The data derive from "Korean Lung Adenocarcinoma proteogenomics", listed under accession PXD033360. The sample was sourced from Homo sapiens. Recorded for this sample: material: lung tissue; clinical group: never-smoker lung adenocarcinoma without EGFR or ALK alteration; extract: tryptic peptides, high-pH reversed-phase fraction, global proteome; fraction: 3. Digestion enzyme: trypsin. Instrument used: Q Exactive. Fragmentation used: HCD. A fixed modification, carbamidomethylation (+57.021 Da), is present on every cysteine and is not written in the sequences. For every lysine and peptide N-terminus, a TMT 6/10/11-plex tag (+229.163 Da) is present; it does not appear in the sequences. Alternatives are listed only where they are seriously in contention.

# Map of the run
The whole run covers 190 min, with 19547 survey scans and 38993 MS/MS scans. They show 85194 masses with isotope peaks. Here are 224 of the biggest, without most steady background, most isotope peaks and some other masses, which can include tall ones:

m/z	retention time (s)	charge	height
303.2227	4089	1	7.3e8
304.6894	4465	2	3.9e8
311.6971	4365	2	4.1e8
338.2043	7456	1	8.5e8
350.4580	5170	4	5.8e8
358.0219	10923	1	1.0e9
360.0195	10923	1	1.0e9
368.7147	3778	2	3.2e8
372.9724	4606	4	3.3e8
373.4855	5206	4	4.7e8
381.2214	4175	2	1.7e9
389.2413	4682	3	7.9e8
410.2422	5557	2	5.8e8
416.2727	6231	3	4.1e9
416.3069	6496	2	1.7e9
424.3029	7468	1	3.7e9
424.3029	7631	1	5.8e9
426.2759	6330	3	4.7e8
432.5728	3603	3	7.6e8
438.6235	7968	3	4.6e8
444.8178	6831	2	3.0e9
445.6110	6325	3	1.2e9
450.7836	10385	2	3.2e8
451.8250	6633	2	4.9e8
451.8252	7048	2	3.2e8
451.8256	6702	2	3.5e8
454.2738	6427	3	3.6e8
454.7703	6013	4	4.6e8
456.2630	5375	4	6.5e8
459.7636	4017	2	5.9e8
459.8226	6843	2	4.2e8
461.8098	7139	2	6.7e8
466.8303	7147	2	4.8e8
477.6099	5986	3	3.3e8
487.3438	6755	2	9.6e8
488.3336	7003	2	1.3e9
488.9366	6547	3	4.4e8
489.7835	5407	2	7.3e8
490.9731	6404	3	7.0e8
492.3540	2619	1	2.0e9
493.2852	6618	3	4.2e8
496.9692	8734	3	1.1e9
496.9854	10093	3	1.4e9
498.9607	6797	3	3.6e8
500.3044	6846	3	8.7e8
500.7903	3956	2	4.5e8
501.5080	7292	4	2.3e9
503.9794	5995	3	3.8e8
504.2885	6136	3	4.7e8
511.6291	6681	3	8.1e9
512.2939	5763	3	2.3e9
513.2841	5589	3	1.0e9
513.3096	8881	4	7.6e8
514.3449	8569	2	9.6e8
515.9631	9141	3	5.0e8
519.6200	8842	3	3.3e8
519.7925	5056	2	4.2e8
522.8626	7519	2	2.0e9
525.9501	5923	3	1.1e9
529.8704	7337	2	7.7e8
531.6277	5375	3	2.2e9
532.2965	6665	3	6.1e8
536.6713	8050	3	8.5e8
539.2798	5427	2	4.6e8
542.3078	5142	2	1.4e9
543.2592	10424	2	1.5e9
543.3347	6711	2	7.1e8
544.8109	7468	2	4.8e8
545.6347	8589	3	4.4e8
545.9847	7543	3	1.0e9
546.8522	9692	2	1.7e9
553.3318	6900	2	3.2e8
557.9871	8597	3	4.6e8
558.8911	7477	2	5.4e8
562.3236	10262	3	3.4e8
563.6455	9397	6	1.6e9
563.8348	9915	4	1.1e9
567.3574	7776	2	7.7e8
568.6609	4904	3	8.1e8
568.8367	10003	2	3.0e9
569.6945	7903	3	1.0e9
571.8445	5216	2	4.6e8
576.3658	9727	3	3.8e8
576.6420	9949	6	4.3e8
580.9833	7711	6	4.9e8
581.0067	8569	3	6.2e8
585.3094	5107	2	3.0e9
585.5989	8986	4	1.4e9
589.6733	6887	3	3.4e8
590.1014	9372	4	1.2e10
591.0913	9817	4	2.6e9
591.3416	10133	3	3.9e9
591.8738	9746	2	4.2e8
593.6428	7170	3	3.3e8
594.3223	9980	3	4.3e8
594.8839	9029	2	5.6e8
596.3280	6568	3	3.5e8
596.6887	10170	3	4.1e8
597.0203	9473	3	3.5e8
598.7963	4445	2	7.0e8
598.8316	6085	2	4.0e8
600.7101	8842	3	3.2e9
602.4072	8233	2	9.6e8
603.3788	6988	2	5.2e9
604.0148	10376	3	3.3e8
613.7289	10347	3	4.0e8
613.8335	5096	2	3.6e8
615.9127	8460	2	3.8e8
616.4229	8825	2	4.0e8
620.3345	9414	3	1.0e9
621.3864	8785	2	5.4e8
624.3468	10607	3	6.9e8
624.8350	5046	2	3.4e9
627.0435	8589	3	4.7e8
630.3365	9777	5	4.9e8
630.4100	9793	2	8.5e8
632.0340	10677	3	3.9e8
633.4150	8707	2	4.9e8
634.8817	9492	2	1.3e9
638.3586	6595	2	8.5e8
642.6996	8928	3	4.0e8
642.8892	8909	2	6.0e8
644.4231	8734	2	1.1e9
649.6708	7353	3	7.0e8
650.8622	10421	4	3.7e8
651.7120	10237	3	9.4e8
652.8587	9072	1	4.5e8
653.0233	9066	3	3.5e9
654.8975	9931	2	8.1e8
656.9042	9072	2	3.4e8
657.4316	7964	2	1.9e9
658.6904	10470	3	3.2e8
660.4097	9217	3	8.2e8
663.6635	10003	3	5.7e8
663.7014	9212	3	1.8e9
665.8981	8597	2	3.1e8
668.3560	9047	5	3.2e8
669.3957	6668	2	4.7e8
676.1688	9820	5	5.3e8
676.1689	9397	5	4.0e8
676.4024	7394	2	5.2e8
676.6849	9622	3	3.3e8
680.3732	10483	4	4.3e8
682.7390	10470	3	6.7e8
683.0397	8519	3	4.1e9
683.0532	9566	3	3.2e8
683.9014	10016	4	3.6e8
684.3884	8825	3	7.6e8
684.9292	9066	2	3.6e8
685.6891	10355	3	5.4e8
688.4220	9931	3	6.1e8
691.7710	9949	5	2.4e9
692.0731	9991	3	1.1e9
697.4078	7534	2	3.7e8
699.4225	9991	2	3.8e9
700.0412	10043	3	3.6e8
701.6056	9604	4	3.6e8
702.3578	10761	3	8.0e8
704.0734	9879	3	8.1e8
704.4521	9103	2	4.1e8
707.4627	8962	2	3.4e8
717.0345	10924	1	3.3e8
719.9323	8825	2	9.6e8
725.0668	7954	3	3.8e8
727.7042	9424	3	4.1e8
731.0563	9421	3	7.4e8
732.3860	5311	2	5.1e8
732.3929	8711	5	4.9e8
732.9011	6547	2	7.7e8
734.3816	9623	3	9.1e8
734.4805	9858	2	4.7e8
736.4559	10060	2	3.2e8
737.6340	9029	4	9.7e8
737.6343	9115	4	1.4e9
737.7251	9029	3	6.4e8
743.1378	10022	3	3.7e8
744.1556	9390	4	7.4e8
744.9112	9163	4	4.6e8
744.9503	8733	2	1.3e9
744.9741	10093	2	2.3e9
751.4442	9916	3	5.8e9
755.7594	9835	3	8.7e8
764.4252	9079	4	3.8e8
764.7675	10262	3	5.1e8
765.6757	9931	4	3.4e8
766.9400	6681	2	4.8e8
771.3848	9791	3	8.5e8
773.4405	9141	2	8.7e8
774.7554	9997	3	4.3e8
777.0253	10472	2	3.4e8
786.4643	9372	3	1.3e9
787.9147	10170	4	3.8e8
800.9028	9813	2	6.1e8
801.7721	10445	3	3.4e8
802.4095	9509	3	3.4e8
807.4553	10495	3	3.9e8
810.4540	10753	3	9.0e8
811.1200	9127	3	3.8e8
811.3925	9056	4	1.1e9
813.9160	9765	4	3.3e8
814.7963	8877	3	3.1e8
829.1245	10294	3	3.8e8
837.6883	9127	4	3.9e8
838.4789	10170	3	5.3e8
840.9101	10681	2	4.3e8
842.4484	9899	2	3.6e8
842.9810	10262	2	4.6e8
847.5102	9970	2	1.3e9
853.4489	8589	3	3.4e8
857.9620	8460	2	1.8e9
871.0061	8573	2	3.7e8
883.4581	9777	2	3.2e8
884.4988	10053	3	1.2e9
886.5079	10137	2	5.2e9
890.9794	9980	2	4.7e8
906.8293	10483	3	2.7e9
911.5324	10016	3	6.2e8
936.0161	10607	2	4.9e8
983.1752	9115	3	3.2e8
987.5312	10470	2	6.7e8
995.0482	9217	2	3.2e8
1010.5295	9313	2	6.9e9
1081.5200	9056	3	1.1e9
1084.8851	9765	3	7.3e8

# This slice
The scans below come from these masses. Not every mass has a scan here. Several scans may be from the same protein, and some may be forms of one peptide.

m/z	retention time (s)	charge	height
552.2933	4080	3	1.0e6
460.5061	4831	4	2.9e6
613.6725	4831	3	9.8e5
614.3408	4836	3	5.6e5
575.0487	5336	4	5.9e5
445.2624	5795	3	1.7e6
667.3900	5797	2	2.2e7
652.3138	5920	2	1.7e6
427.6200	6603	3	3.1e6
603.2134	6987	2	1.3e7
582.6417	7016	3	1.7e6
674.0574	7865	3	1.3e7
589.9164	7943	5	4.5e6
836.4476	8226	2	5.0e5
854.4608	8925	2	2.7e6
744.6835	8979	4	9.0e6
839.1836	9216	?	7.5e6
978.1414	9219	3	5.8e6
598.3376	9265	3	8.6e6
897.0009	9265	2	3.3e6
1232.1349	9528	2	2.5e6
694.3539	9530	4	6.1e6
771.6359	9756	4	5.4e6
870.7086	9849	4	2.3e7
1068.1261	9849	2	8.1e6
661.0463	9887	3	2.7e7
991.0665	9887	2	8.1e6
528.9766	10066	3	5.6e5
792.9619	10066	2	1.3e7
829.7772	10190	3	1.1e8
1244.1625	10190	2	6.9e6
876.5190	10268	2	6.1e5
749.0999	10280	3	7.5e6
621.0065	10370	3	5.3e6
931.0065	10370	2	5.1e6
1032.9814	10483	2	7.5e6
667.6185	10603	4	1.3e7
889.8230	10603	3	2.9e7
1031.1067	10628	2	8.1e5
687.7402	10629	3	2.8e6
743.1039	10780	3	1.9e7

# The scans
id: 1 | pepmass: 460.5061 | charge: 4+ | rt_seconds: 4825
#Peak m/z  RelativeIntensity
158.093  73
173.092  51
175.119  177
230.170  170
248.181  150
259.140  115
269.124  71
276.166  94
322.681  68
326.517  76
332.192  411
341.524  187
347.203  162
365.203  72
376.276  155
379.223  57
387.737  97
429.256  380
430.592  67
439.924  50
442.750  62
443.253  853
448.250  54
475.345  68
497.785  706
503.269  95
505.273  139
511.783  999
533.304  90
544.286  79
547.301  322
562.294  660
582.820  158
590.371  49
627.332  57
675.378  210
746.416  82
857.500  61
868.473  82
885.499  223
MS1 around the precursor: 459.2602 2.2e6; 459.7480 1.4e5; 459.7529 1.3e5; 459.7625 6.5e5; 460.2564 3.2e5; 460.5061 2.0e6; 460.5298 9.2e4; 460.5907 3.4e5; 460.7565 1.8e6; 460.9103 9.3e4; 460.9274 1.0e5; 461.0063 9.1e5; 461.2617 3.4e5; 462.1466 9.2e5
Peaks accounted for: 158.093 -> y1-NH3, 173.092 -> internal TA, 175.119 -> y1, 230.170 -> whole tag, 259.140 -> y2-NH3, 276.166 -> y2, 322.681 -> b3^2+, 341.524 -> b6^3+, 347.203 -> y3, 365.203 -> b7^3+, 379.223 -> b4^2+, 443.253 -> b5^2+, 448.250 -> y4, 503.269 -> b6-NH3^2+, 505.273 -> y5, 511.783 -> b6^2+, 544.286 -> y6-H2O, 547.301 -> b7^2+, 562.294 -> y6, 582.820 -> b8^2+, 627.332 -> b3-NH3, 675.378 -> y7, 746.416 -> y8, 857.500 -> a5, 868.473 -> b5-NH3, 885.499 -> b5
Candidate sequences:
#1 ERELQHAALGGTATR, very strong, 99%
Source protein: Secretory carrier-associated membrane protein 3 (SCAMP3, O14828)

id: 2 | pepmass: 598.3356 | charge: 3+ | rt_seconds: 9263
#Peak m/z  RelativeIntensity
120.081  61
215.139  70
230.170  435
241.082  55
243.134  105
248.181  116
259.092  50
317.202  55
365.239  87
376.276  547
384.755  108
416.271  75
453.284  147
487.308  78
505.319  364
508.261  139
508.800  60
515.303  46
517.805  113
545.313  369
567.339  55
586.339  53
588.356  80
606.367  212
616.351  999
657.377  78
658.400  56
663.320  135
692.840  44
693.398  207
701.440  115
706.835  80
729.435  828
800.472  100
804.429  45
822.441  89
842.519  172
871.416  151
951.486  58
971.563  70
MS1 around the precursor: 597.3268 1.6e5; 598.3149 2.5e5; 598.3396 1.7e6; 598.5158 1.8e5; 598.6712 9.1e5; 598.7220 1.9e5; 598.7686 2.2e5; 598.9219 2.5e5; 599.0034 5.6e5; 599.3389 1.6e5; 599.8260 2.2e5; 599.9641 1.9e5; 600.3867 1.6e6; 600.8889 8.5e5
Peaks accounted for: 215.139 -> internal LE-CO, 230.170 -> whole tag, 241.082 -> internal EE-H2O, 243.134 -> internal LE, 259.092 -> internal EE, 317.202 -> b1, 376.276 -> y1, 416.271 -> b2, 487.308 -> y2-H2O, 505.319 -> y2, 545.313 -> b3, 588.356 -> y3-H2O, 606.367 -> y3, 616.351 -> b4, 693.398 -> y4, 701.440 -> a5, 729.435 -> b5, 804.429 -> y5-H2O, 822.441 -> y5, 842.519 -> b6, 951.486 -> y6, 971.563 -> b7
Candidate sequences:
#1 SVEAILEESTEK, very strong, 99%
Source protein: Ubiquitin carboxyl-terminal hydrolase 47 (USP47, Q96K76)

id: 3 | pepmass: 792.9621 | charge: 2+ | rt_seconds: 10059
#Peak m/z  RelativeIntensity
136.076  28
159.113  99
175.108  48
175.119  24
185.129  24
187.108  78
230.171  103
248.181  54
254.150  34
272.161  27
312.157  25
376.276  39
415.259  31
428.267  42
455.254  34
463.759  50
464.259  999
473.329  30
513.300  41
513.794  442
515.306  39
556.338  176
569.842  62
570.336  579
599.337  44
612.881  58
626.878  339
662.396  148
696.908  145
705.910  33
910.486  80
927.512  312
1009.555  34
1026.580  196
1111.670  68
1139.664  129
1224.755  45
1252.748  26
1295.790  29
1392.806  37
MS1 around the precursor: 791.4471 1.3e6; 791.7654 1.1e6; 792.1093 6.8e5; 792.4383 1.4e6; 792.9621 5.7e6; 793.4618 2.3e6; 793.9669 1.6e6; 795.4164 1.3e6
Peaks accounted for: 159.113 -> internal SV-CO, 175.108 -> y2, 185.129 -> internal LA, 187.108 -> internal SV, 230.171 -> whole tag, 254.150 -> internal LAS-H2O, 272.161 -> internal LAS, 312.157 -> internal PVD, 455.254 -> b6-H2O^2+, 464.259 -> b6^2+, 513.794 -> b7^2+, 570.336 -> b8^2+, 599.337 -> b3-NH3, 626.878 -> b9^2+, 662.396 -> b10^2+, 696.908 -> b11-H2O^2+, 705.910 -> b11^2+, 910.486 -> b6-NH3, 927.512 -> b6, 1009.555 -> b7-NH3, 1026.580 -> b7, 1111.670 -> a8, 1139.664 -> b8, 1224.755 -> a9, 1252.748 -> b9, 1392.806 -> b11-H2O
Candidate sequences:
#1 ERTPVDVILASVG, very strong, 99%
Source protein: Coatomer subunit gamma-2 (COPG2, Q9UBF2)

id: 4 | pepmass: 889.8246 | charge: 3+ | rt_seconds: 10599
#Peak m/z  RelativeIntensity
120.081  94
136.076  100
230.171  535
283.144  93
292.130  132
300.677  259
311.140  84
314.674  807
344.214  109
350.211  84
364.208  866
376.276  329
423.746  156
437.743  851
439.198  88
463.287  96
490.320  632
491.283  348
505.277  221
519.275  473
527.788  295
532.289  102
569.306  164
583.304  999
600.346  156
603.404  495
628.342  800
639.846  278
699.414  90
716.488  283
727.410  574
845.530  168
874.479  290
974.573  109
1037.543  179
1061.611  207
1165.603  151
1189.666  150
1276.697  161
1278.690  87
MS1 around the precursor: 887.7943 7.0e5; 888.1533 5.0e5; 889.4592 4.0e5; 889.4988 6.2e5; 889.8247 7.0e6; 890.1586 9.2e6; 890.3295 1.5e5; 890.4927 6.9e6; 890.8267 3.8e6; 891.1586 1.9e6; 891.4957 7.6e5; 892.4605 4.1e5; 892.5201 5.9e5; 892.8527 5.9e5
Peaks accounted for: 120.081 -> imm. F, 136.076 -> imm. Y, 230.171 -> whole tag, 283.144 -> internal FY-CO, 292.130 -> internal YQ, 311.140 -> internal FY, 314.674 -> b3^2+, 344.214 -> b1, 364.208 -> b4^2+, 376.276 -> y1, 437.743 -> b5^2+, 439.198 -> internal FYQ, 463.287 -> a2, 490.320 -> y2, 491.283 -> b2, 519.275 -> b6^2+, 583.304 -> b7^2+, 600.346 -> a3, 603.404 -> y3, 628.342 -> b3, 639.846 -> b8^2+, 699.414 -> a4, 716.488 -> y4, 727.410 -> b4, 845.530 -> y5, 874.479 -> b5, 974.573 -> y6, 1037.543 -> b6, 1061.611 -> y7, 1165.603 -> b7, 1189.666 -> y9, 1276.697 -> y10, 1278.690 -> b8
Candidate sequences:
#1 NFHVFYQLLSGASEELLNK, very strong, 99%
Source protein: Unconventional myosin-Ib (MYO1B, O43795)

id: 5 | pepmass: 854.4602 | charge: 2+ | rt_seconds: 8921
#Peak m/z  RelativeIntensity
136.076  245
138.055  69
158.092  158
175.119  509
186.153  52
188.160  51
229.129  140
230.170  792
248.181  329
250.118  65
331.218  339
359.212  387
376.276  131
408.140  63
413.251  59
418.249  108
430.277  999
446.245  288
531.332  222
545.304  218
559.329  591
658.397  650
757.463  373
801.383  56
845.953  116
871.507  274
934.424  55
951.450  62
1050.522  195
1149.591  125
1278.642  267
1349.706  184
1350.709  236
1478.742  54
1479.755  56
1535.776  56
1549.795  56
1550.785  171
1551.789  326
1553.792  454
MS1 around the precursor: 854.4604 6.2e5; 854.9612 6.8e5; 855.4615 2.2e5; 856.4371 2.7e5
Peaks accounted for: 136.076 -> imm. Y, 158.092 -> y1-NH3, 175.119 -> y1, 229.129 -> y2-NH3, 230.170 -> whole tag, 331.218 -> a1, 359.212 -> b1, 408.140 -> internal YED, 413.251 -> y4-NH3, 418.249 -> a2, 430.277 -> y4, 446.245 -> b2, 531.332 -> a3, 545.304 -> y5, 559.329 -> b3, 658.397 -> b4, 757.463 -> b5, 845.953 -> p-NH3^2+, 871.507 -> b6, 934.424 -> y8-NH3, 951.450 -> y8, 1050.522 -> y9, 1149.591 -> y10, 1278.642 -> b9, 1349.706 -> y12, 1350.709 -> y12 isotope
Candidate sequences:
#1 ESLVVNYEDLAAR, very strong, 99%
Source protein: DNA replication licensing factor MCM2 (MCM2, P49736)

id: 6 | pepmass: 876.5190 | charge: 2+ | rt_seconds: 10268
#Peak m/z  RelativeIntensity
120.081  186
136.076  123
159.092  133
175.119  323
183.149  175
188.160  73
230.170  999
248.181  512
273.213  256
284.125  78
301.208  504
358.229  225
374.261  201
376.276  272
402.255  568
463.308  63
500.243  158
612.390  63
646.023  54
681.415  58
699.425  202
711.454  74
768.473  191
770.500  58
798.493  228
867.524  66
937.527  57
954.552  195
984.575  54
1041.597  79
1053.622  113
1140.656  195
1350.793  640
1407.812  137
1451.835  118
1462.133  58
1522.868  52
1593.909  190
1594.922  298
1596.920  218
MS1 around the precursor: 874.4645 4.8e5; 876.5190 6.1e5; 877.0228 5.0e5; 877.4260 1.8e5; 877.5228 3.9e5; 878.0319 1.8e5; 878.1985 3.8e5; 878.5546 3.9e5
Peaks accounted for: 159.092 -> imm. W, 175.119 -> y1, 230.170 -> whole tag, 273.213 -> a1, 301.208 -> b1, 374.261 -> a2, 402.255 -> b2, 612.390 -> b4, 681.415 -> b5-H2O, 699.425 -> b5, 711.454 -> y7, 768.473 -> y8, 770.500 -> a6, 798.493 -> b6, 867.524 -> p-H2O^2+, 937.527 -> y9-NH3, 954.552 -> y9, 984.575 -> b7, 1041.597 -> b8, 1053.622 -> y10, 1140.656 -> y11, 1350.793 -> y13, 1451.835 -> y14
Candidate sequences:
#1 ATPISVWGPLGGLVR, very strong, 99%
Source protein: mRNA decay activator protein ZFP36 (ZFP36, P26651)

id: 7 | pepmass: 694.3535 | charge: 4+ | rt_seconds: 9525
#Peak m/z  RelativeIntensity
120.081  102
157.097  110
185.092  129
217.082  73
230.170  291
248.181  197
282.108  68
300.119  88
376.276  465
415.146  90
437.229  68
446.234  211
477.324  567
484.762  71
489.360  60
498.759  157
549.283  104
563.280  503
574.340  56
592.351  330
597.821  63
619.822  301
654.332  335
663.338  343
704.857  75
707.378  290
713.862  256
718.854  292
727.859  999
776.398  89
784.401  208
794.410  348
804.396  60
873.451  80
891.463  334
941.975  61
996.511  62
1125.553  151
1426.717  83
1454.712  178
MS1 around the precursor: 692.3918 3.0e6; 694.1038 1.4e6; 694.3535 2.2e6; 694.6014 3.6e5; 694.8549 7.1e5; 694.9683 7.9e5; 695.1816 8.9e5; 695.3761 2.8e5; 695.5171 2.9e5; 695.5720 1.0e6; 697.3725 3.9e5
Peaks accounted for: 120.081 -> imm. F, 157.097 -> internal PS-CO, 185.092 -> internal PS, 217.082 -> internal SE, 230.170 -> whole tag, 282.108 -> internal SDP-H2O, 300.119 -> internal SDP, 376.276 -> y1, 415.146 -> internal DPSD, 437.229 -> y6-H2O^2+, 446.234 -> y6^2+, 477.324 -> y2, 498.759 -> b6^2+, 563.280 -> b7^2+, 574.340 -> y3-H2O, 592.351 -> y3, 619.822 -> b8^2+, 654.332 -> b9-H2O^2+, 663.338 -> b9^2+, 707.378 -> y4, 718.854 -> b10-H2O^2+, 727.859 -> b10^2+, 776.398 -> y5-H2O, 784.401 -> b11^2+, 794.410 -> y5, 873.451 -> y6-H2O, 891.463 -> y6, 941.975 -> b14^2+, 996.511 -> b6, 1125.553 -> b7, 1426.717 -> a10, 1454.712 -> b10
Candidate sequences:
#1 RGYFNEELSEILSDPSDDTK isolated at M+1, very strong, 99%
Source protein: Desmoplakin (DSP, P15924)

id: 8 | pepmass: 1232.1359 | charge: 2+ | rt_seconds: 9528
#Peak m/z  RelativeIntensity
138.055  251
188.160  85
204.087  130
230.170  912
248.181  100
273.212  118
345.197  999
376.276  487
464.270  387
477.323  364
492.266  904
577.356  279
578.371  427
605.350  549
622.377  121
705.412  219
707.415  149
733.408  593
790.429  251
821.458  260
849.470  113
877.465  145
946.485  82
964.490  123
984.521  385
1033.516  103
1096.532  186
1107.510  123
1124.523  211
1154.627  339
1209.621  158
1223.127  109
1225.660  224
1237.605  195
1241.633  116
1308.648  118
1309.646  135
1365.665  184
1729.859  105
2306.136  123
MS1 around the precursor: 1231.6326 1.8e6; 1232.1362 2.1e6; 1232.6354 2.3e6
Peaks accounted for: 230.170 -> whole tag, 345.197 -> b1, 376.276 -> y1, 464.270 -> a2, 477.323 -> y2, 492.266 -> b2, 577.356 -> a3, 578.371 -> y3, 605.350 -> b3, 705.412 -> a4, 707.415 -> y4, 733.408 -> b4, 790.429 -> b5, 821.458 -> y5, 849.470 -> a6, 877.465 -> b6, 946.485 -> b7-H2O, 964.490 -> b7, 984.521 -> y6, 1096.532 -> a8, 1124.523 -> b8, 1154.627 -> y8, 1209.621 -> a9, 1223.127 -> p-NH3^2+, 1225.660 -> y9, 1237.605 -> b9, 1308.648 -> b10, 1309.646 -> b10 isotope, 1365.665 -> b11, 1729.859 -> y14
Candidate sequences:
#1 DFLQGSSCIAGIYNETTK isolated at M+1, very strong, 99%
Source protein: Desmoplakin (DSP, P15924)

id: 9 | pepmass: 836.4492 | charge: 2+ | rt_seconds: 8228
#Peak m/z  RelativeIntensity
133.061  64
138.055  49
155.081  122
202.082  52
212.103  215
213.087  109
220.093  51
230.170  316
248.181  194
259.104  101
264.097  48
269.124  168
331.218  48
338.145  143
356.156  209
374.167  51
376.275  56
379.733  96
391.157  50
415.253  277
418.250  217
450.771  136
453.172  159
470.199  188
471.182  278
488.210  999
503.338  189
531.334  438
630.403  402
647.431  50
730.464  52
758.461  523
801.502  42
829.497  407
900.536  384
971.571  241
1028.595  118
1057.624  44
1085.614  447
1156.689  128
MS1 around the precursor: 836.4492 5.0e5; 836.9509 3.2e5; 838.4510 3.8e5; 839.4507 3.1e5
Peaks accounted for: 133.061 -> y1, 155.081 -> internal PG, 202.082 -> y2-H2O, 212.103 -> internal PGG, 220.093 -> y2, 230.170 -> whole tag, 259.104 -> y3-H2O, 269.124 -> internal PGGG, 331.218 -> b1, 356.156 -> internal PGGGS, 391.157 -> y5, 418.250 -> b2, 470.199 -> y6-H2O, 471.182 -> y6-NH3, 488.210 -> y6, 503.338 -> a3, 531.334 -> b3, 630.403 -> b4, 730.464 -> a5, 758.461 -> b5, 801.502 -> a6, 829.497 -> b6, 900.536 -> b7, 971.571 -> b8, 1028.595 -> b9, 1057.624 -> a10, 1085.614 -> b10
Candidate sequences:
#1 TSIVQAAAGGVPGGGSN, very strong, 99%
Source protein: PDZ and LIM domain protein 7 (PDLIM7, Q9NR12)

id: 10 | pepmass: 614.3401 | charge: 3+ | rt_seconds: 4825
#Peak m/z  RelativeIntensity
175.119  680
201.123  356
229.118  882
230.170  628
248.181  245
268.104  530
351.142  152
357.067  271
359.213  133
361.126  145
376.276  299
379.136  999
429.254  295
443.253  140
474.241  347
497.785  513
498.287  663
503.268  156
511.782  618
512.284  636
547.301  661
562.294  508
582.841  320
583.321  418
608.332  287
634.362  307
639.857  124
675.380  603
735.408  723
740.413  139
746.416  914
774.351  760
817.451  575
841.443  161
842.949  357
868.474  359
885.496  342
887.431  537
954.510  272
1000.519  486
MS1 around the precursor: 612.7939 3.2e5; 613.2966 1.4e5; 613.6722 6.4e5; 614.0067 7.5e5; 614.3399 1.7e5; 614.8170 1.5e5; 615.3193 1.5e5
Peaks accounted for: 175.119 -> y1, 230.170 -> whole tag, 359.213 -> b1, 443.253 -> b5^2+, 498.287 -> b2-NH3, 503.268 -> b6-NH3^2+, 511.782 -> b6^2+, 512.284 -> b6^2+ isotope, 547.301 -> b7^2+, 562.294 -> y6, 675.380 -> y7, 740.413 -> b4-NH3, 746.416 -> y8, 817.451 -> y9, 868.474 -> b5-NH3, 885.496 -> b5, 954.510 -> y10
Candidate sequences:
#1 ERELQHAALGGTATR isolated at M+2, very strong, 99%
Source protein: Secretory carrier-associated membrane protein 3 (SCAMP3, O14828)

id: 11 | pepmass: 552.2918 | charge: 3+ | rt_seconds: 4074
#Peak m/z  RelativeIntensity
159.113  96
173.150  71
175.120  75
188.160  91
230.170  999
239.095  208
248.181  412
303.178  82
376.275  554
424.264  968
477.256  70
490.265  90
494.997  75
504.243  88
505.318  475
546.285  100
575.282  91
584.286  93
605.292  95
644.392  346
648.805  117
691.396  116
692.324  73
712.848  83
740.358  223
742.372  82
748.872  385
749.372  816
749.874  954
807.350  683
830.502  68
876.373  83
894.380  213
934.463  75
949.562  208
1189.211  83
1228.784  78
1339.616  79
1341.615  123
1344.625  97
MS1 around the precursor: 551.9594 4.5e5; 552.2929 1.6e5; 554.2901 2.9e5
Peaks accounted for: 230.170 -> whole tag, 376.275 -> y1, 424.264 -> y5^2+, 504.243 -> b2, 505.318 -> y2, 546.285 -> p-NH3^3+, 575.282 -> b8^2+, 605.292 -> b3, 644.392 -> y3-NH3, 692.324 -> b4, 807.350 -> b5, 876.373 -> b6-H2O, 894.380 -> b6
Candidate sequences:
#1 NCTSDSVREK isolated at M+1, very strong, 99%
Source protein: Focal adhesion kinase 1 (PTK2, Q05397)

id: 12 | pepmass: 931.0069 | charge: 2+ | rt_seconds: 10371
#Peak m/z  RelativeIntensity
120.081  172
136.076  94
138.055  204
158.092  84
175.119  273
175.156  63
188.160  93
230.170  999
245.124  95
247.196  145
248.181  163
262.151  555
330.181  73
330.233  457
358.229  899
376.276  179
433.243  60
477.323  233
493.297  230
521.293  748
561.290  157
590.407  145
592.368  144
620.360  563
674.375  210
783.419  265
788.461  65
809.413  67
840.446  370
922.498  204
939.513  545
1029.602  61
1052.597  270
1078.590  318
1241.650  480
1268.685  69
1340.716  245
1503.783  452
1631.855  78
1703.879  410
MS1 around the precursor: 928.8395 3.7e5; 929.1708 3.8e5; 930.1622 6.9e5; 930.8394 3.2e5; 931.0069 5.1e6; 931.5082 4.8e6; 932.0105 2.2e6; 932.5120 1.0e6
Peaks accounted for: 120.081 -> imm. F, 136.076 -> imm. Y, 158.092 -> y1-NH3, 175.119 -> y1, 230.170 -> whole tag, 245.124 -> y2-NH3, 262.151 -> y2, 330.233 -> a1, 358.229 -> b1, 433.243 -> internal YGVL, 493.297 -> a2, 521.293 -> b2, 592.368 -> a3, 620.360 -> b3, 783.419 -> b4, 809.413 -> y7, 840.446 -> b5, 922.498 -> y8, 939.513 -> b6, 1052.597 -> b7, 1078.590 -> y10, 1241.650 -> y11, 1268.685 -> b9-H2O, 1340.716 -> y12, 1503.783 -> y13
Candidate sequences:
#1 QYVYGVLFSLAESR, very strong, 99%
Source protein: Constitutive coactivator of PPAR-gamma-like protein 1 (FAM120A, Q9NZB2)

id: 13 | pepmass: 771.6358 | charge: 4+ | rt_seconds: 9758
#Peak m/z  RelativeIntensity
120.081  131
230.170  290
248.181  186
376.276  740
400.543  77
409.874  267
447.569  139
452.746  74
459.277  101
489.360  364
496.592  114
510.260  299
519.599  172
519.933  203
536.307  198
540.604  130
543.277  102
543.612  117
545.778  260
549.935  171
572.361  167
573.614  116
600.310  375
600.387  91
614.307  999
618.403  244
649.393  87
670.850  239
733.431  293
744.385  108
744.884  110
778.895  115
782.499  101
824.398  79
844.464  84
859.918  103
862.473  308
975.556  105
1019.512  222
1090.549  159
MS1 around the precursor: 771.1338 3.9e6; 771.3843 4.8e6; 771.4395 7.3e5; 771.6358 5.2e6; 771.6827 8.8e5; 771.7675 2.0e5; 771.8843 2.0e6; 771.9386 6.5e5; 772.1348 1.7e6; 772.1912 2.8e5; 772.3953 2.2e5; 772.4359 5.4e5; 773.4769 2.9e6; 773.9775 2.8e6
Peaks accounted for: 120.081 -> imm. F, 230.170 -> whole tag, 376.276 -> y1, 409.874 -> b8^3+, 447.569 -> b9^3+, 452.746 -> b5^2+, 489.360 -> y2, 496.592 -> b10^3+, 510.260 -> b6^2+, 545.778 -> b7^2+, 549.935 -> b11^3+, 573.614 -> b12^3+, 600.387 -> y3-H2O, 614.307 -> b8^2+, 618.403 -> y3, 670.850 -> b9^2+, 733.431 -> y4, 744.385 -> b10^2+, 744.884 -> b10^2+ isotope, 824.398 -> b11^2+, 844.464 -> y5-H2O, 859.918 -> b12^2+, 862.473 -> y5, 975.556 -> y6, 1019.512 -> b6, 1090.549 -> b7
Candidate sequences:
#1 RFQQDDAHIFCAMEQIEDEIK isolated at M+2, very strong, 99%
Source protein: Threonine--tRNA ligase 1, cytoplasmic (TARS1, P26639)

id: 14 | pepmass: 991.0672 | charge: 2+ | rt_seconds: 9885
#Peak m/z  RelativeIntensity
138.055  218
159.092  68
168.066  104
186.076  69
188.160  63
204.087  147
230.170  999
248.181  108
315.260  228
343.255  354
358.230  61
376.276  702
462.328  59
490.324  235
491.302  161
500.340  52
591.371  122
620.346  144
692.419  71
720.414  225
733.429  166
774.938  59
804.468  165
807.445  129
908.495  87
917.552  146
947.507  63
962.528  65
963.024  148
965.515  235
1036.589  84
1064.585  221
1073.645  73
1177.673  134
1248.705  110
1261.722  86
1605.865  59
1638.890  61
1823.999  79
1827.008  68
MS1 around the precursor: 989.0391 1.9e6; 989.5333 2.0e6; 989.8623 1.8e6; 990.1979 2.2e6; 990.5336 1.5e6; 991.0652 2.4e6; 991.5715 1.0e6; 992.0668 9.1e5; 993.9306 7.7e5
Peaks accounted for: 230.170 -> whole tag, 315.260 -> a1, 343.255 -> b1, 376.276 -> y1, 462.328 -> a2, 490.324 -> b2, 491.302 -> y2, 591.371 -> b3, 620.346 -> y3, 692.419 -> a4, 720.414 -> b4, 733.429 -> y4, 804.468 -> y5, 807.445 -> b5, 908.495 -> b6, 917.552 -> y6, 947.507 -> b7-H2O, 965.515 -> b7, 1036.589 -> a8, 1064.585 -> b8, 1073.645 -> y8, 1177.673 -> b9, 1248.705 -> b10, 1261.722 -> y10, 1605.865 -> b13, 1638.890 -> y13
Candidate sequences:
#1 LFTESTGVLALEDK, very strong, 99%
Source protein: Calcium-dependent secretion activator 2 (CADPS2, Q86UW7) (or a close relative)

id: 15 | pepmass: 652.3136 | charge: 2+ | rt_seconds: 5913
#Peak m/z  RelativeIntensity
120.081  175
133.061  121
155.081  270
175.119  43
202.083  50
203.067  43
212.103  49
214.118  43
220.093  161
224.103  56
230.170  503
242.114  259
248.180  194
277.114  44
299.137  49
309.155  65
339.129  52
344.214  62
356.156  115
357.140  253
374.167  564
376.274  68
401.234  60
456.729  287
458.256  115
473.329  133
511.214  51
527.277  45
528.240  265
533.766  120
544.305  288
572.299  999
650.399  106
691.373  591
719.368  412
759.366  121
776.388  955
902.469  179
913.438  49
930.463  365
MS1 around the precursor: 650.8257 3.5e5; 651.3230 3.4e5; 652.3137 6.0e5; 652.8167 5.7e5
Peaks accounted for: 120.081 -> imm. F, 133.061 -> y1, 155.081 -> internal GP, 202.083 -> y2-H2O, 203.067 -> y2-NH3, 212.103 -> internal GPG, 220.093 -> y2, 224.103 -> internal PGS-H2O, 230.170 -> whole tag, 242.114 -> internal PGS, 277.114 -> y3, 299.137 -> internal GPGS, 309.155 -> internal GPGP, 344.214 -> b2, 356.156 -> y4-H2O, 357.140 -> y4-NH3, 374.167 -> y4, 401.234 -> b3, 458.256 -> b4, 511.214 -> y6-NH3, 528.240 -> y6, 544.305 -> a5, 572.299 -> b5, 691.373 -> a6, 719.368 -> b6, 759.366 -> b7-NH3, 776.388 -> b7, 902.469 -> a9, 913.438 -> b9-NH3, 930.463 -> b9
Candidate sequences:
#1 GGGGNFGPGPGSN, very strong, 99%
Source protein: Heterogeneous nuclear ribonucleoproteins A2/B1 (HNRNPA2B1, P22626)

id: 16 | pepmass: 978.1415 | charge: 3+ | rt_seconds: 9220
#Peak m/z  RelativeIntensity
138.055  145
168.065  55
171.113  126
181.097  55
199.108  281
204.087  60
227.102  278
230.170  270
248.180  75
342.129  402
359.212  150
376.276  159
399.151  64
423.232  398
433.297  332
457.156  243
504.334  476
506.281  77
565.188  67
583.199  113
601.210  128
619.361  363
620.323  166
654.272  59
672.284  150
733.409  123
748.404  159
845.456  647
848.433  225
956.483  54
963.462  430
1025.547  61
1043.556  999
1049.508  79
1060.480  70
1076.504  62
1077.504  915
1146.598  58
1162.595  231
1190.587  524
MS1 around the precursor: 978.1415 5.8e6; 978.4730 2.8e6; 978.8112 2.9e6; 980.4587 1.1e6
Peaks accounted for: 171.113 -> internal PT-CO, 181.097 -> internal PT-H2O, 199.108 -> internal PT, 227.102 -> internal PE, 230.170 -> whole tag, 342.129 -> internal PED, 359.212 -> b1, 376.276 -> y1, 423.232 -> y6^2+, 433.297 -> y2, 457.156 -> internal PEDD, 504.334 -> y3, 506.281 -> b2, 601.210 -> internal PEDDSG, 619.361 -> y4, 620.323 -> b3, 733.409 -> b4, 748.404 -> y5, 845.456 -> y6, 848.433 -> b5, 963.462 -> b6, 1025.547 -> y8-H2O, 1043.556 -> y8, 1049.508 -> a7, 1060.480 -> b7-NH3, 1077.504 -> b7, 1162.595 -> a8, 1190.587 -> b8
Candidate sequences:
#1 EFNLDDNIPEDDSGVPTPEDAGK, very strong, 99%
Source protein: SAM and SH3 domain-containing protein 3 (SASH3, O75995)

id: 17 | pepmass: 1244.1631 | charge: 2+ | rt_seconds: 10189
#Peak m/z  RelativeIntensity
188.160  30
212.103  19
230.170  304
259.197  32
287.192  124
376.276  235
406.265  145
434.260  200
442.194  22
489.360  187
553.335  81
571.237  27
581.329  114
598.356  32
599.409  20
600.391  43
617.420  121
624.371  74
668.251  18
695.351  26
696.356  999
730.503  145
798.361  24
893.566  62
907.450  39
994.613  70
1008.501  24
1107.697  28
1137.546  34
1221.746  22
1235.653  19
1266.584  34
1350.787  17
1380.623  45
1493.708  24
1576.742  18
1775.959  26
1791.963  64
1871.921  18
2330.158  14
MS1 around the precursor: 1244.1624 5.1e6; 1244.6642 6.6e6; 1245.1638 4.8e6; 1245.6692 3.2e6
Peaks accounted for: 212.103 -> internal PN, 230.170 -> whole tag, 259.197 -> a1, 287.192 -> b1, 376.276 -> y1, 406.265 -> a2, 434.260 -> b2, 442.194 -> internal PNTE, 489.360 -> y2, 553.335 -> a3, 571.237 -> internal PNTEE, 581.329 -> b3, 599.409 -> y3-H2O, 600.391 -> y3-NH3, 617.420 -> y3, 696.356 -> b4, 730.503 -> y4, 893.566 -> y5, 907.450 -> b6, 994.613 -> y6, 1008.501 -> b7, 1107.697 -> y7, 1137.546 -> b8, 1221.746 -> y8, 1235.653 -> p-NH3^2+, 1266.584 -> b9, 1350.787 -> y9, 1380.623 -> b10, 1493.708 -> b11, 1576.742 -> b12-H2O, 1791.963 -> y13
Candidate sequences:
#1 GFFDPNTEENLTYLQLK, very strong, 99%
Source protein: Desmoplakin (DSP, P15924)

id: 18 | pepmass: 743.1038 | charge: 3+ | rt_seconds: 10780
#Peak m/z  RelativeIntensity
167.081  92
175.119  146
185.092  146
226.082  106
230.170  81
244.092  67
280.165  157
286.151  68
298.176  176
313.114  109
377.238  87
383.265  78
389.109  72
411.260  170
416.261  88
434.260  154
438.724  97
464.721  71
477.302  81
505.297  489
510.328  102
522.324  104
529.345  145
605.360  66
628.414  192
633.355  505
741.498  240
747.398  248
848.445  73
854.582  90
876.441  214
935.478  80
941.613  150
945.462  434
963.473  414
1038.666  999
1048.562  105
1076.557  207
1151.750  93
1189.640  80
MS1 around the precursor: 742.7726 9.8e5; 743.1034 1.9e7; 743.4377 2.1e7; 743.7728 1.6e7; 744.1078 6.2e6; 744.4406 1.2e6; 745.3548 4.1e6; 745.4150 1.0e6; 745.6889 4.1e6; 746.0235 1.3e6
Peaks accounted for: 167.081 -> internal PS-H2O, 175.119 -> y1, 185.092 -> internal PS, 226.082 -> internal NE-H2O, 230.170 -> whole tag, 244.092 -> internal NE, 280.165 -> internal LPS-H2O, 286.151 -> y2-NH3, 298.176 -> internal LPS, 377.238 -> b1, 411.260 -> internal SLLP, 416.261 -> y3, 434.260 -> b2, 477.302 -> a3, 505.297 -> b3, 510.328 -> internal PSILV, 529.345 -> y4, 605.360 -> a4, 628.414 -> y5, 633.355 -> b4, 741.498 -> y6, 747.398 -> b5, 848.445 -> a6, 854.582 -> y7, 876.441 -> b6, 935.478 -> a7, 941.613 -> y8, 945.462 -> b7-H2O, 963.473 -> b7, 1038.666 -> y9, 1048.562 -> a8, 1076.557 -> b8, 1151.750 -> y10, 1189.640 -> b9
Candidate sequences:
#1 FGAQNESLLPSILVLLQR, very strong, 99%
Source protein: Coatomer subunit gamma-2 (COPG2, Q9UBF2)

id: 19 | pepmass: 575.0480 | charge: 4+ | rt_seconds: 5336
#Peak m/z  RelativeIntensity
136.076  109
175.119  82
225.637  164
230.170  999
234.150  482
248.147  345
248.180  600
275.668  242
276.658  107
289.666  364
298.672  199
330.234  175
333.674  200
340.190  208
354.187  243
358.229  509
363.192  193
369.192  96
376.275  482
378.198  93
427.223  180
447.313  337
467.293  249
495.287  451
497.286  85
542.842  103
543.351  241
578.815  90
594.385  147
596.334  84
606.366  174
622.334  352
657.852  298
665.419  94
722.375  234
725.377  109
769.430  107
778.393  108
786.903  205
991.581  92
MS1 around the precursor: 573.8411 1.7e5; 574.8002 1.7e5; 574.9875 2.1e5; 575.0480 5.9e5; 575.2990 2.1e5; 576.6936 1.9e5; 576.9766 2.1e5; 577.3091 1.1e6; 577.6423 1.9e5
Peaks accounted for: 136.076 -> imm. Y, 230.170 -> whole tag, 248.147 -> b2^2+, 289.666 -> b3-H2O^2+, 298.672 -> b3^2+, 330.234 -> a1, 354.187 -> b4-H2O^2+, 358.229 -> b1, 363.192 -> b4^2+, 376.275 -> y1, 427.223 -> b5^2+, 447.313 -> y2, 467.293 -> a2, 495.287 -> b2, 497.286 -> y7^2+, 578.815 -> y8^2+, 594.385 -> y3, 596.334 -> b3, 622.334 -> y9^2+, 657.852 -> y10^2+, 665.419 -> y4, 722.375 -> y11^2+, 725.377 -> b4
Candidate sequences:
#1 QHTEQEASYGRDAFAK isolated at M+1, very strong, 99%
Source protein: Unconventional myosin-Id (MYO1D, O94832)

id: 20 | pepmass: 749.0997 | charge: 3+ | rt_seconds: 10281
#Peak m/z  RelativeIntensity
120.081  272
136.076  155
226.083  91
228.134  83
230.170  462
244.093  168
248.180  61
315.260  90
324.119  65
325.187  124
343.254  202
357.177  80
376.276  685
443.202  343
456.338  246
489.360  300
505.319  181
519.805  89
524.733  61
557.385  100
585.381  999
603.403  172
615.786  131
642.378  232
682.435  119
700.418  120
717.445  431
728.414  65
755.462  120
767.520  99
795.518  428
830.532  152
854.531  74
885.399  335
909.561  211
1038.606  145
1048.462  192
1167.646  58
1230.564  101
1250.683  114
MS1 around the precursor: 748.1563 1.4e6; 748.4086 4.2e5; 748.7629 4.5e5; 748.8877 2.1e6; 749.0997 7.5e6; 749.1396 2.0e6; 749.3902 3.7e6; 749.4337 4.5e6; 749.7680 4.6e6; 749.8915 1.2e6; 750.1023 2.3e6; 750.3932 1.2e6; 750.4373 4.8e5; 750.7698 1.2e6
Peaks accounted for: 120.081 -> imm. F, 226.083 -> internal NE-H2O, 228.134 -> internal LN, 230.170 -> whole tag, 244.093 -> internal NE, 315.260 -> a1, 325.187 -> internal PLN, 343.254 -> b1, 357.177 -> internal LNE, 376.276 -> y1, 456.338 -> b2, 489.360 -> y2, 557.385 -> a3, 585.381 -> b3, 603.403 -> y3, 682.435 -> b4, 700.418 -> y4-NH3, 717.445 -> y4, 767.520 -> a5, 795.518 -> b5, 830.532 -> y5, 909.561 -> b6, 1038.606 -> b7, 1167.646 -> b8, 1250.683 -> b9-H2O
Candidate sequences:
#1 LLEPLNEETFINNLK, very strong, 99%
Source protein: Unconventional myosin-Ib (MYO1B, O43795)

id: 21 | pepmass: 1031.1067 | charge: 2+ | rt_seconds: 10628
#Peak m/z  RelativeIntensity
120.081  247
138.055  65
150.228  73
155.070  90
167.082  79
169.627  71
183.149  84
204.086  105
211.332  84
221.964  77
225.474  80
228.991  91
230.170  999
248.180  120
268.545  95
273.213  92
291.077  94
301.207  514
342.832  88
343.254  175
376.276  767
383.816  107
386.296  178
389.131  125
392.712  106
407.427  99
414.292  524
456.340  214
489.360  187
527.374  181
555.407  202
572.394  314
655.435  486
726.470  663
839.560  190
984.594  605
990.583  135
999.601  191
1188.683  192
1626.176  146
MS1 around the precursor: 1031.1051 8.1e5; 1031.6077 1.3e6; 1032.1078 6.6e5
Peaks accounted for: 230.170 -> whole tag, 273.213 -> a1, 301.207 -> b1, 376.276 -> y1, 386.296 -> a2, 414.292 -> b2, 489.360 -> y2, 527.374 -> b3, 572.394 -> y3-CH4SO, 655.435 -> b4, 726.470 -> b5, 839.560 -> b6
Candidate sequences:
#1 ALLQAILQTEDM[Oxidation]LK, very strong, 99%
Source protein: Desmoplakin (DSP, P15924)

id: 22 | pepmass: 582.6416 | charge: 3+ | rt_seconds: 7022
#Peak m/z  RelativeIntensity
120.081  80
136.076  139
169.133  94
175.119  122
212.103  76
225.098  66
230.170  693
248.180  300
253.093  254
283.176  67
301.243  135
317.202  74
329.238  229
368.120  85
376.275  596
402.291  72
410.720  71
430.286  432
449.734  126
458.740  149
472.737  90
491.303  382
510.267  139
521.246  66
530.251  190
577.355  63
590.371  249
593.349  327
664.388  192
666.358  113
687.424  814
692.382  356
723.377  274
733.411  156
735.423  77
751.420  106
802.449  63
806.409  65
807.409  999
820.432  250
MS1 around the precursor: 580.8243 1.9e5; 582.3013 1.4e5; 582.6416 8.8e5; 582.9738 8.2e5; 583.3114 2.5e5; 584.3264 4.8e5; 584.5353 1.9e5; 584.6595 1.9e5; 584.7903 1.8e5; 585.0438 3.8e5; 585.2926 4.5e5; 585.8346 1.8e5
Peaks accounted for: 120.081 -> imm. F, 225.098 -> internal DH-CO, 230.170 -> whole tag, 253.093 -> internal DH, 301.243 -> a1, 329.238 -> b1, 368.120 -> internal DDH, 376.275 -> y1, 402.291 -> a2, 430.286 -> b2, 472.737 -> b6^2+, 491.303 -> y2, 521.246 -> b7-H2O^2+, 530.251 -> b7^2+, 577.355 -> b3, 590.371 -> y3, 664.388 -> a4, 687.424 -> y4, 692.382 -> b4, 802.449 -> y5, 807.409 -> b5
Candidate sequences:
#1 VTFDDHDPVDK, very strong, 99%
Source protein: Heterogeneous nuclear ribonucleoproteins A2/B1 (HNRNPA2B1, P22626)

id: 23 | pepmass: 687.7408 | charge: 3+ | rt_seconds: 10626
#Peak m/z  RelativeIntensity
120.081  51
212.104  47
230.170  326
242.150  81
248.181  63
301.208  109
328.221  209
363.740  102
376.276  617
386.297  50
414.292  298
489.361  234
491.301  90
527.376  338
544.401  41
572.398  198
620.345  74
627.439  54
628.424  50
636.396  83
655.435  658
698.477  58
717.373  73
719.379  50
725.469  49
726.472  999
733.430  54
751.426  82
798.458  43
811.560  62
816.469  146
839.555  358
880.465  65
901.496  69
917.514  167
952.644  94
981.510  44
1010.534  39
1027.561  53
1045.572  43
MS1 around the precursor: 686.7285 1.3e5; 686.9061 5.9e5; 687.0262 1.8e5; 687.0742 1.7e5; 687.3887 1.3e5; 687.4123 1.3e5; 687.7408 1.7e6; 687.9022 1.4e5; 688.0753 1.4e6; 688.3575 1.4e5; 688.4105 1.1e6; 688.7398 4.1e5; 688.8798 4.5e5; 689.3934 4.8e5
The same neutral mass as scan 21, in a different charge state and at about the same time. Shared peaks include scan 21's b1, b2, b3, b4, b5, b6, y1 and y2.
Peaks accounted for: 230.170 -> whole tag, 242.150 -> internal LQ, 301.208 -> b1, 376.276 -> y1, 386.297 -> a2, 414.292 -> b2, 489.361 -> y2, 527.376 -> b3, 572.398 -> y3-CH4SO, 627.439 -> a4, 636.396 -> y3, 655.435 -> b4, 698.477 -> a5, 726.472 -> b5, 751.426 -> y4, 811.560 -> a6, 816.469 -> y5-CH4SO, 839.555 -> b6, 880.465 -> y5, 917.514 -> y6-CH4SO, 952.644 -> b7, 981.510 -> y6, 1045.572 -> y7-CH4SO
Candidate sequences:
#1 ALLQAILQTEDM[Oxidation]LK, very strong, 99%
Source protein: Desmoplakin (DSP, P15924)

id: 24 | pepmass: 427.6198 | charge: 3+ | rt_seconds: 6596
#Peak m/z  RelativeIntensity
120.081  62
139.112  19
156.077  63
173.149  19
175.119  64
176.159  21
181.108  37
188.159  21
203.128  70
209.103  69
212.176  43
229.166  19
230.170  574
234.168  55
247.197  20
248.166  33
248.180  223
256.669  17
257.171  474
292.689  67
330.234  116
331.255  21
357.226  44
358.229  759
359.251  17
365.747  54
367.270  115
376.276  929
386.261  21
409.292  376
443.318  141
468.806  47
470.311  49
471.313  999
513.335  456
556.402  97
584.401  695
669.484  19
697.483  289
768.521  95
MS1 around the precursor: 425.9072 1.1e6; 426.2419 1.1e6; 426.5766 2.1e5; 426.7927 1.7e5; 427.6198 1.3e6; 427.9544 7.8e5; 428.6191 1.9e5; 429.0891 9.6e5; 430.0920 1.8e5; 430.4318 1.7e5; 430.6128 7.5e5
Peaks accounted for: 181.108 -> internal AH-CO, 209.103 -> internal AH, 230.170 -> whole tag, 257.171 -> y2^2+, 292.689 -> y3^2+, 330.234 -> a1, 358.229 -> b1, 359.251 -> y1-NH3, 376.276 -> y1, 443.318 -> a2, 471.313 -> b2, 513.335 -> y2, 556.402 -> a3, 584.401 -> b3, 669.484 -> a4, 697.483 -> b4, 768.521 -> b5
Candidate sequences:
#1 QLLLAHK, very strong, 99%
Source protein: Cyclic AMP-dependent transcription factor ATF-2 (ATF2, P15336) (or a close relative)

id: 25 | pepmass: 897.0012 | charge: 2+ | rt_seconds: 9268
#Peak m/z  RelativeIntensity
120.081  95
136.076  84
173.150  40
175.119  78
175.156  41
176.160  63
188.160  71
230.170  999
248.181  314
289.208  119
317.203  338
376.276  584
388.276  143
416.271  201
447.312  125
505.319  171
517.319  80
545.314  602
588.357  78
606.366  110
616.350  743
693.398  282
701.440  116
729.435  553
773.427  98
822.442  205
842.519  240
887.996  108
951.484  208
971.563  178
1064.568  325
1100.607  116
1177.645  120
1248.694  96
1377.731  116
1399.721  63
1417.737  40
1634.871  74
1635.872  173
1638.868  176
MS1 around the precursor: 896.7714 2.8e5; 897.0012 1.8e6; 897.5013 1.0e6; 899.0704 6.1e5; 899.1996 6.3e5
Same neutral mass as scan 2, at another charge and at about the same time. The peaks in common include that scan's b6, b7, y1, y2, y3, y4, y5 and y6.
Peaks accounted for: 230.170 -> whole tag, 289.208 -> a1, 317.203 -> b1, 376.276 -> y1, 388.276 -> a2, 416.271 -> b2, 505.319 -> y2, 517.319 -> a3, 545.314 -> b3, 588.357 -> y3-H2O, 606.366 -> y3, 616.350 -> b4, 693.398 -> y4, 701.440 -> a5, 729.435 -> b5, 822.442 -> y5, 842.519 -> b6, 887.996 -> p-H2O^2+, 951.484 -> y6, 971.563 -> b7, 1064.568 -> y7, 1100.607 -> b8, 1177.645 -> y8, 1248.694 -> y9, 1377.731 -> y10, 1399.721 -> b11-H2O, 1417.737 -> b11
Candidate sequences:
#1 SVEAILEESTEK, very strong, 99%
Source protein: Ubiquitin carboxyl-terminal hydrolase 47 (USP47, Q96K76)

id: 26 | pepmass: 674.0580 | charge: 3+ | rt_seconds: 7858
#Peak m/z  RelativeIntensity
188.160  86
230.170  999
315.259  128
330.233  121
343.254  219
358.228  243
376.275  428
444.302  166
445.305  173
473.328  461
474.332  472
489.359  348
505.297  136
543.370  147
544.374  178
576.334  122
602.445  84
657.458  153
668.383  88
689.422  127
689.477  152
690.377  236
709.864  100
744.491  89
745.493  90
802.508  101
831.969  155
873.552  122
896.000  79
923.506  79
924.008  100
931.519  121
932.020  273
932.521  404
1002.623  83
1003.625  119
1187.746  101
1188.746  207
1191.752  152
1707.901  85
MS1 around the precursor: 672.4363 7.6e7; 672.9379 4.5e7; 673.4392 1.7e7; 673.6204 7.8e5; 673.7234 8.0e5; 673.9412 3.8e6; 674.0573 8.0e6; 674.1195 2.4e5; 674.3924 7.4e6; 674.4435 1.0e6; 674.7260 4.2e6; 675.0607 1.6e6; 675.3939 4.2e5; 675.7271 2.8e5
Peaks accounted for: 230.170 -> whole tag, 330.233 -> a1, 358.228 -> b1, 376.275 -> y1, 489.359 -> y2, 505.297 -> b2, 576.334 -> b3, 602.445 -> y3, 668.383 -> p-NH3^3+, 689.477 -> y4, 690.377 -> b4, 709.864 -> b10^2+, 831.969 -> y12^2+
Candidate sequences:
#1 QFANLNREESILK, very strong, 99%
Source protein: Focal adhesion kinase 1 (PTK2, Q05397)

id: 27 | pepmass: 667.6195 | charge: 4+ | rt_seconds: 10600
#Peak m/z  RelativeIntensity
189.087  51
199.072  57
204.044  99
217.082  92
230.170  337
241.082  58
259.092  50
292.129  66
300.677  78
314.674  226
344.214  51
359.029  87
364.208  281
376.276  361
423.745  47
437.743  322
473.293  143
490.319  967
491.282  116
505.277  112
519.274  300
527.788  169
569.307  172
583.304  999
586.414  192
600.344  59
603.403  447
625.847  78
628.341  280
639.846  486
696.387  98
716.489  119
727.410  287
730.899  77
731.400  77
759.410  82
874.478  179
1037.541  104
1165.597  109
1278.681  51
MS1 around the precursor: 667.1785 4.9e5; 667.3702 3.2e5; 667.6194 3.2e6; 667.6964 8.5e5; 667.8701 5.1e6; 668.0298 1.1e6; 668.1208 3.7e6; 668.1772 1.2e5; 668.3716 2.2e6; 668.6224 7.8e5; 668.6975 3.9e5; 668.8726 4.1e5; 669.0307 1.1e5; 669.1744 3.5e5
The same neutral mass as scan 4, in a different charge state and at about the same time. Shared peaks include scan 4's b7, b7^2+, b8, b8^2+, y1, y2, y3 and y4.
Peaks accounted for: 189.087 -> internal SE-CO, 199.072 -> internal SE-H2O, 217.082 -> internal SE, 230.170 -> whole tag, 241.082 -> internal EE-H2O, 259.092 -> internal EE, 292.129 -> internal YQ, 314.674 -> b3^2+, 344.214 -> b1, 364.208 -> b4^2+, 376.276 -> y1, 437.743 -> b5^2+, 473.293 -> y2-NH3, 490.319 -> y2, 491.282 -> b2, 519.274 -> b6^2+, 583.304 -> b7^2+, 600.344 -> a3, 603.403 -> y3, 628.341 -> b3, 639.846 -> b8^2+, 696.387 -> b9^2+, 716.489 -> y4, 727.410 -> b4, 730.899 -> b10-H2O^2+, 731.400 -> b10-H2O^2+ isotope, 759.410 -> b11-H2O^2+, 874.478 -> b5, 1037.541 -> b6, 1165.597 -> b7, 1278.681 -> b8
Candidate sequences:
#1 NFHVFYQLLSGASEELLNK, very strong, 99%
Source protein: Unconventional myosin-Ib (MYO1B, O43795)

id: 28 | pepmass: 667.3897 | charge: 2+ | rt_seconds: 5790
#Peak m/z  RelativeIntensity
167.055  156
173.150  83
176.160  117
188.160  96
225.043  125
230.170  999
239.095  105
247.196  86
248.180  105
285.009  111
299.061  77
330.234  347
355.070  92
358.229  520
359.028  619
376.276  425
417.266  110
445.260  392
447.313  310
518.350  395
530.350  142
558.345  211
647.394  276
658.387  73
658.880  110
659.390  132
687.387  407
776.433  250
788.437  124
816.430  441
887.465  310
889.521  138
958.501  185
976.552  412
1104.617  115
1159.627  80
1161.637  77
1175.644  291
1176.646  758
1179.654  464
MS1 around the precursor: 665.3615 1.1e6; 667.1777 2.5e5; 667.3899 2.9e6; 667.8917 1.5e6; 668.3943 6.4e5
Peaks accounted for: 230.170 -> whole tag, 330.234 -> a1, 358.229 -> b1, 376.276 -> y1, 417.266 -> a2, 445.260 -> b2, 447.313 -> y2, 518.350 -> y3, 530.350 -> a3, 558.345 -> b3, 647.394 -> y4, 658.387 -> p-H2O^2+, 658.880 -> p-NH3^2+, 659.390 -> a4, 687.387 -> b4, 776.433 -> y5, 788.437 -> a5, 816.430 -> b5, 887.465 -> b6, 889.521 -> y6, 958.501 -> b7, 976.552 -> y7
Candidate sequences:
#1 QSLEEAAK, very strong, 99%
Source protein: Desmoplakin (DSP, P15924)

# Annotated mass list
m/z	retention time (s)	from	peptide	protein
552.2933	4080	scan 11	NCTSDSVREK isolated at M+1	PTK2
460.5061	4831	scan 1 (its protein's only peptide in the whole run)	ERELQHAALGGTATR	SCAMP3 (rests on one peptide)
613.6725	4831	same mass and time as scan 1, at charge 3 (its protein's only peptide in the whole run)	ERELQHAALGGTATR	SCAMP3 (rests on one peptide)
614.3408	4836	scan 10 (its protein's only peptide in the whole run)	ERELQHAALGGTATR isolated at M+2	SCAMP3 (rests on one peptide)
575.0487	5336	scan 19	QHTEQEASYGRDAFAK isolated at M+1	MYO1D
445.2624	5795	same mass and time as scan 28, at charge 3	QSLEEAAK	DSP
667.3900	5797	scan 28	QSLEEAAK	DSP
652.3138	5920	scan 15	GGGGNFGPGPGSN	HNRNPA2B1
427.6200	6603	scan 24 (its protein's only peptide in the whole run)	QLLLAHK	ATF2 (or a close relative) (rests on one peptide)
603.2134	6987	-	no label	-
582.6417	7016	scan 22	VTFDDHDPVDK	HNRNPA2B1
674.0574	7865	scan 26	QFANLNREESILK	PTK2
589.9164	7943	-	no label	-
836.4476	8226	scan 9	TSIVQAAAGGVPGGGSN	PDLIM7
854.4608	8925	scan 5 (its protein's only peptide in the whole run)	ESLVVNYEDLAAR	MCM2 (rests on one peptide)
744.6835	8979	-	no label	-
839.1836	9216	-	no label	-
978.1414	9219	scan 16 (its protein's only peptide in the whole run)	EFNLDDNIPEDDSGVPTPEDAGK	SASH3 (rests on one peptide)
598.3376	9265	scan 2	SVEAILEESTEK	USP47
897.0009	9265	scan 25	SVEAILEESTEK	USP47
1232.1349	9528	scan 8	DFLQGSSCIAGIYNETTK isolated at M+1	DSP
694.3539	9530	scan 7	RGYFNEELSEILSDPSDDTK isolated at M+1	DSP
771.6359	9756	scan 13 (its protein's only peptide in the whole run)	RFQQDDAHIFCAMEQIEDEIK isolated at M+2	TARS1 (rests on one peptide)
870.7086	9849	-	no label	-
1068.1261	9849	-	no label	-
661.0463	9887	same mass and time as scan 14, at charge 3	LFTESTGVLALEDK	CADPS2 (or a close relative)
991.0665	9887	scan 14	LFTESTGVLALEDK	CADPS2 (or a close relative)
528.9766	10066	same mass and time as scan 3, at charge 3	ERTPVDVILASVG	COPG2
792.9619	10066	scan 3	ERTPVDVILASVG	COPG2
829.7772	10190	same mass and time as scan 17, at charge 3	GFFDPNTEENLTYLQLK	DSP
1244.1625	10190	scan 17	GFFDPNTEENLTYLQLK	DSP
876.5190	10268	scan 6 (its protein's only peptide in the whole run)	ATPISVWGPLGGLVR	ZFP36 (rests on one peptide)
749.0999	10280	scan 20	LLEPLNEETFINNLK	MYO1B
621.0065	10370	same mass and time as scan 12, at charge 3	QYVYGVLFSLAESR	FAM120A
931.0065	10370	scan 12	QYVYGVLFSLAESR	FAM120A
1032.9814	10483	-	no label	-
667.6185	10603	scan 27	NFHVFYQLLSGASEELLNK	MYO1B
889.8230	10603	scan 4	NFHVFYQLLSGASEELLNK	MYO1B
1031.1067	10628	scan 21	ALLQAILQTEDM[Oxidation]LK	DSP
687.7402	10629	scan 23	ALLQAILQTEDM[Oxidation]LK	DSP
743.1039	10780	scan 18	FGAQNESLLPSILVLLQR	COPG2

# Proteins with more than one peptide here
- Scans 3 and 18: 2 peptides of Coatomer subunit gamma-2 (COPG2, Q9UBF2). These scans cover residues 498-515 and 859-871 of its 871 residues.
- Scans 4, 20 and 27: 2 peptides of Unconventional myosin-Ib (MYO1B, O43795). These scans cover residues 22-36 and 204-222 of its 1136 residues.
- Scans 7, 8, 17, 21, 23 and 28: 5 peptides of Desmoplakin (DSP, P15924). These scans cover residues 772-785, 1311-1318, 2252-2269 and 2394-2430 of its 2871 residues.
- Scans 11 and 26: 2 peptides of Focal adhesion kinase 1 (PTK2, Q05397). These scans cover residues 230-242 and 458-467 of its 1052 residues.
- Scans 15 and 22: 2 peptides of Heterogeneous nuclear ribonucleoproteins A2/B1 (HNRNPA2B1, P22626). These scans cover residues 158-168 and 214-226 of its 353 residues.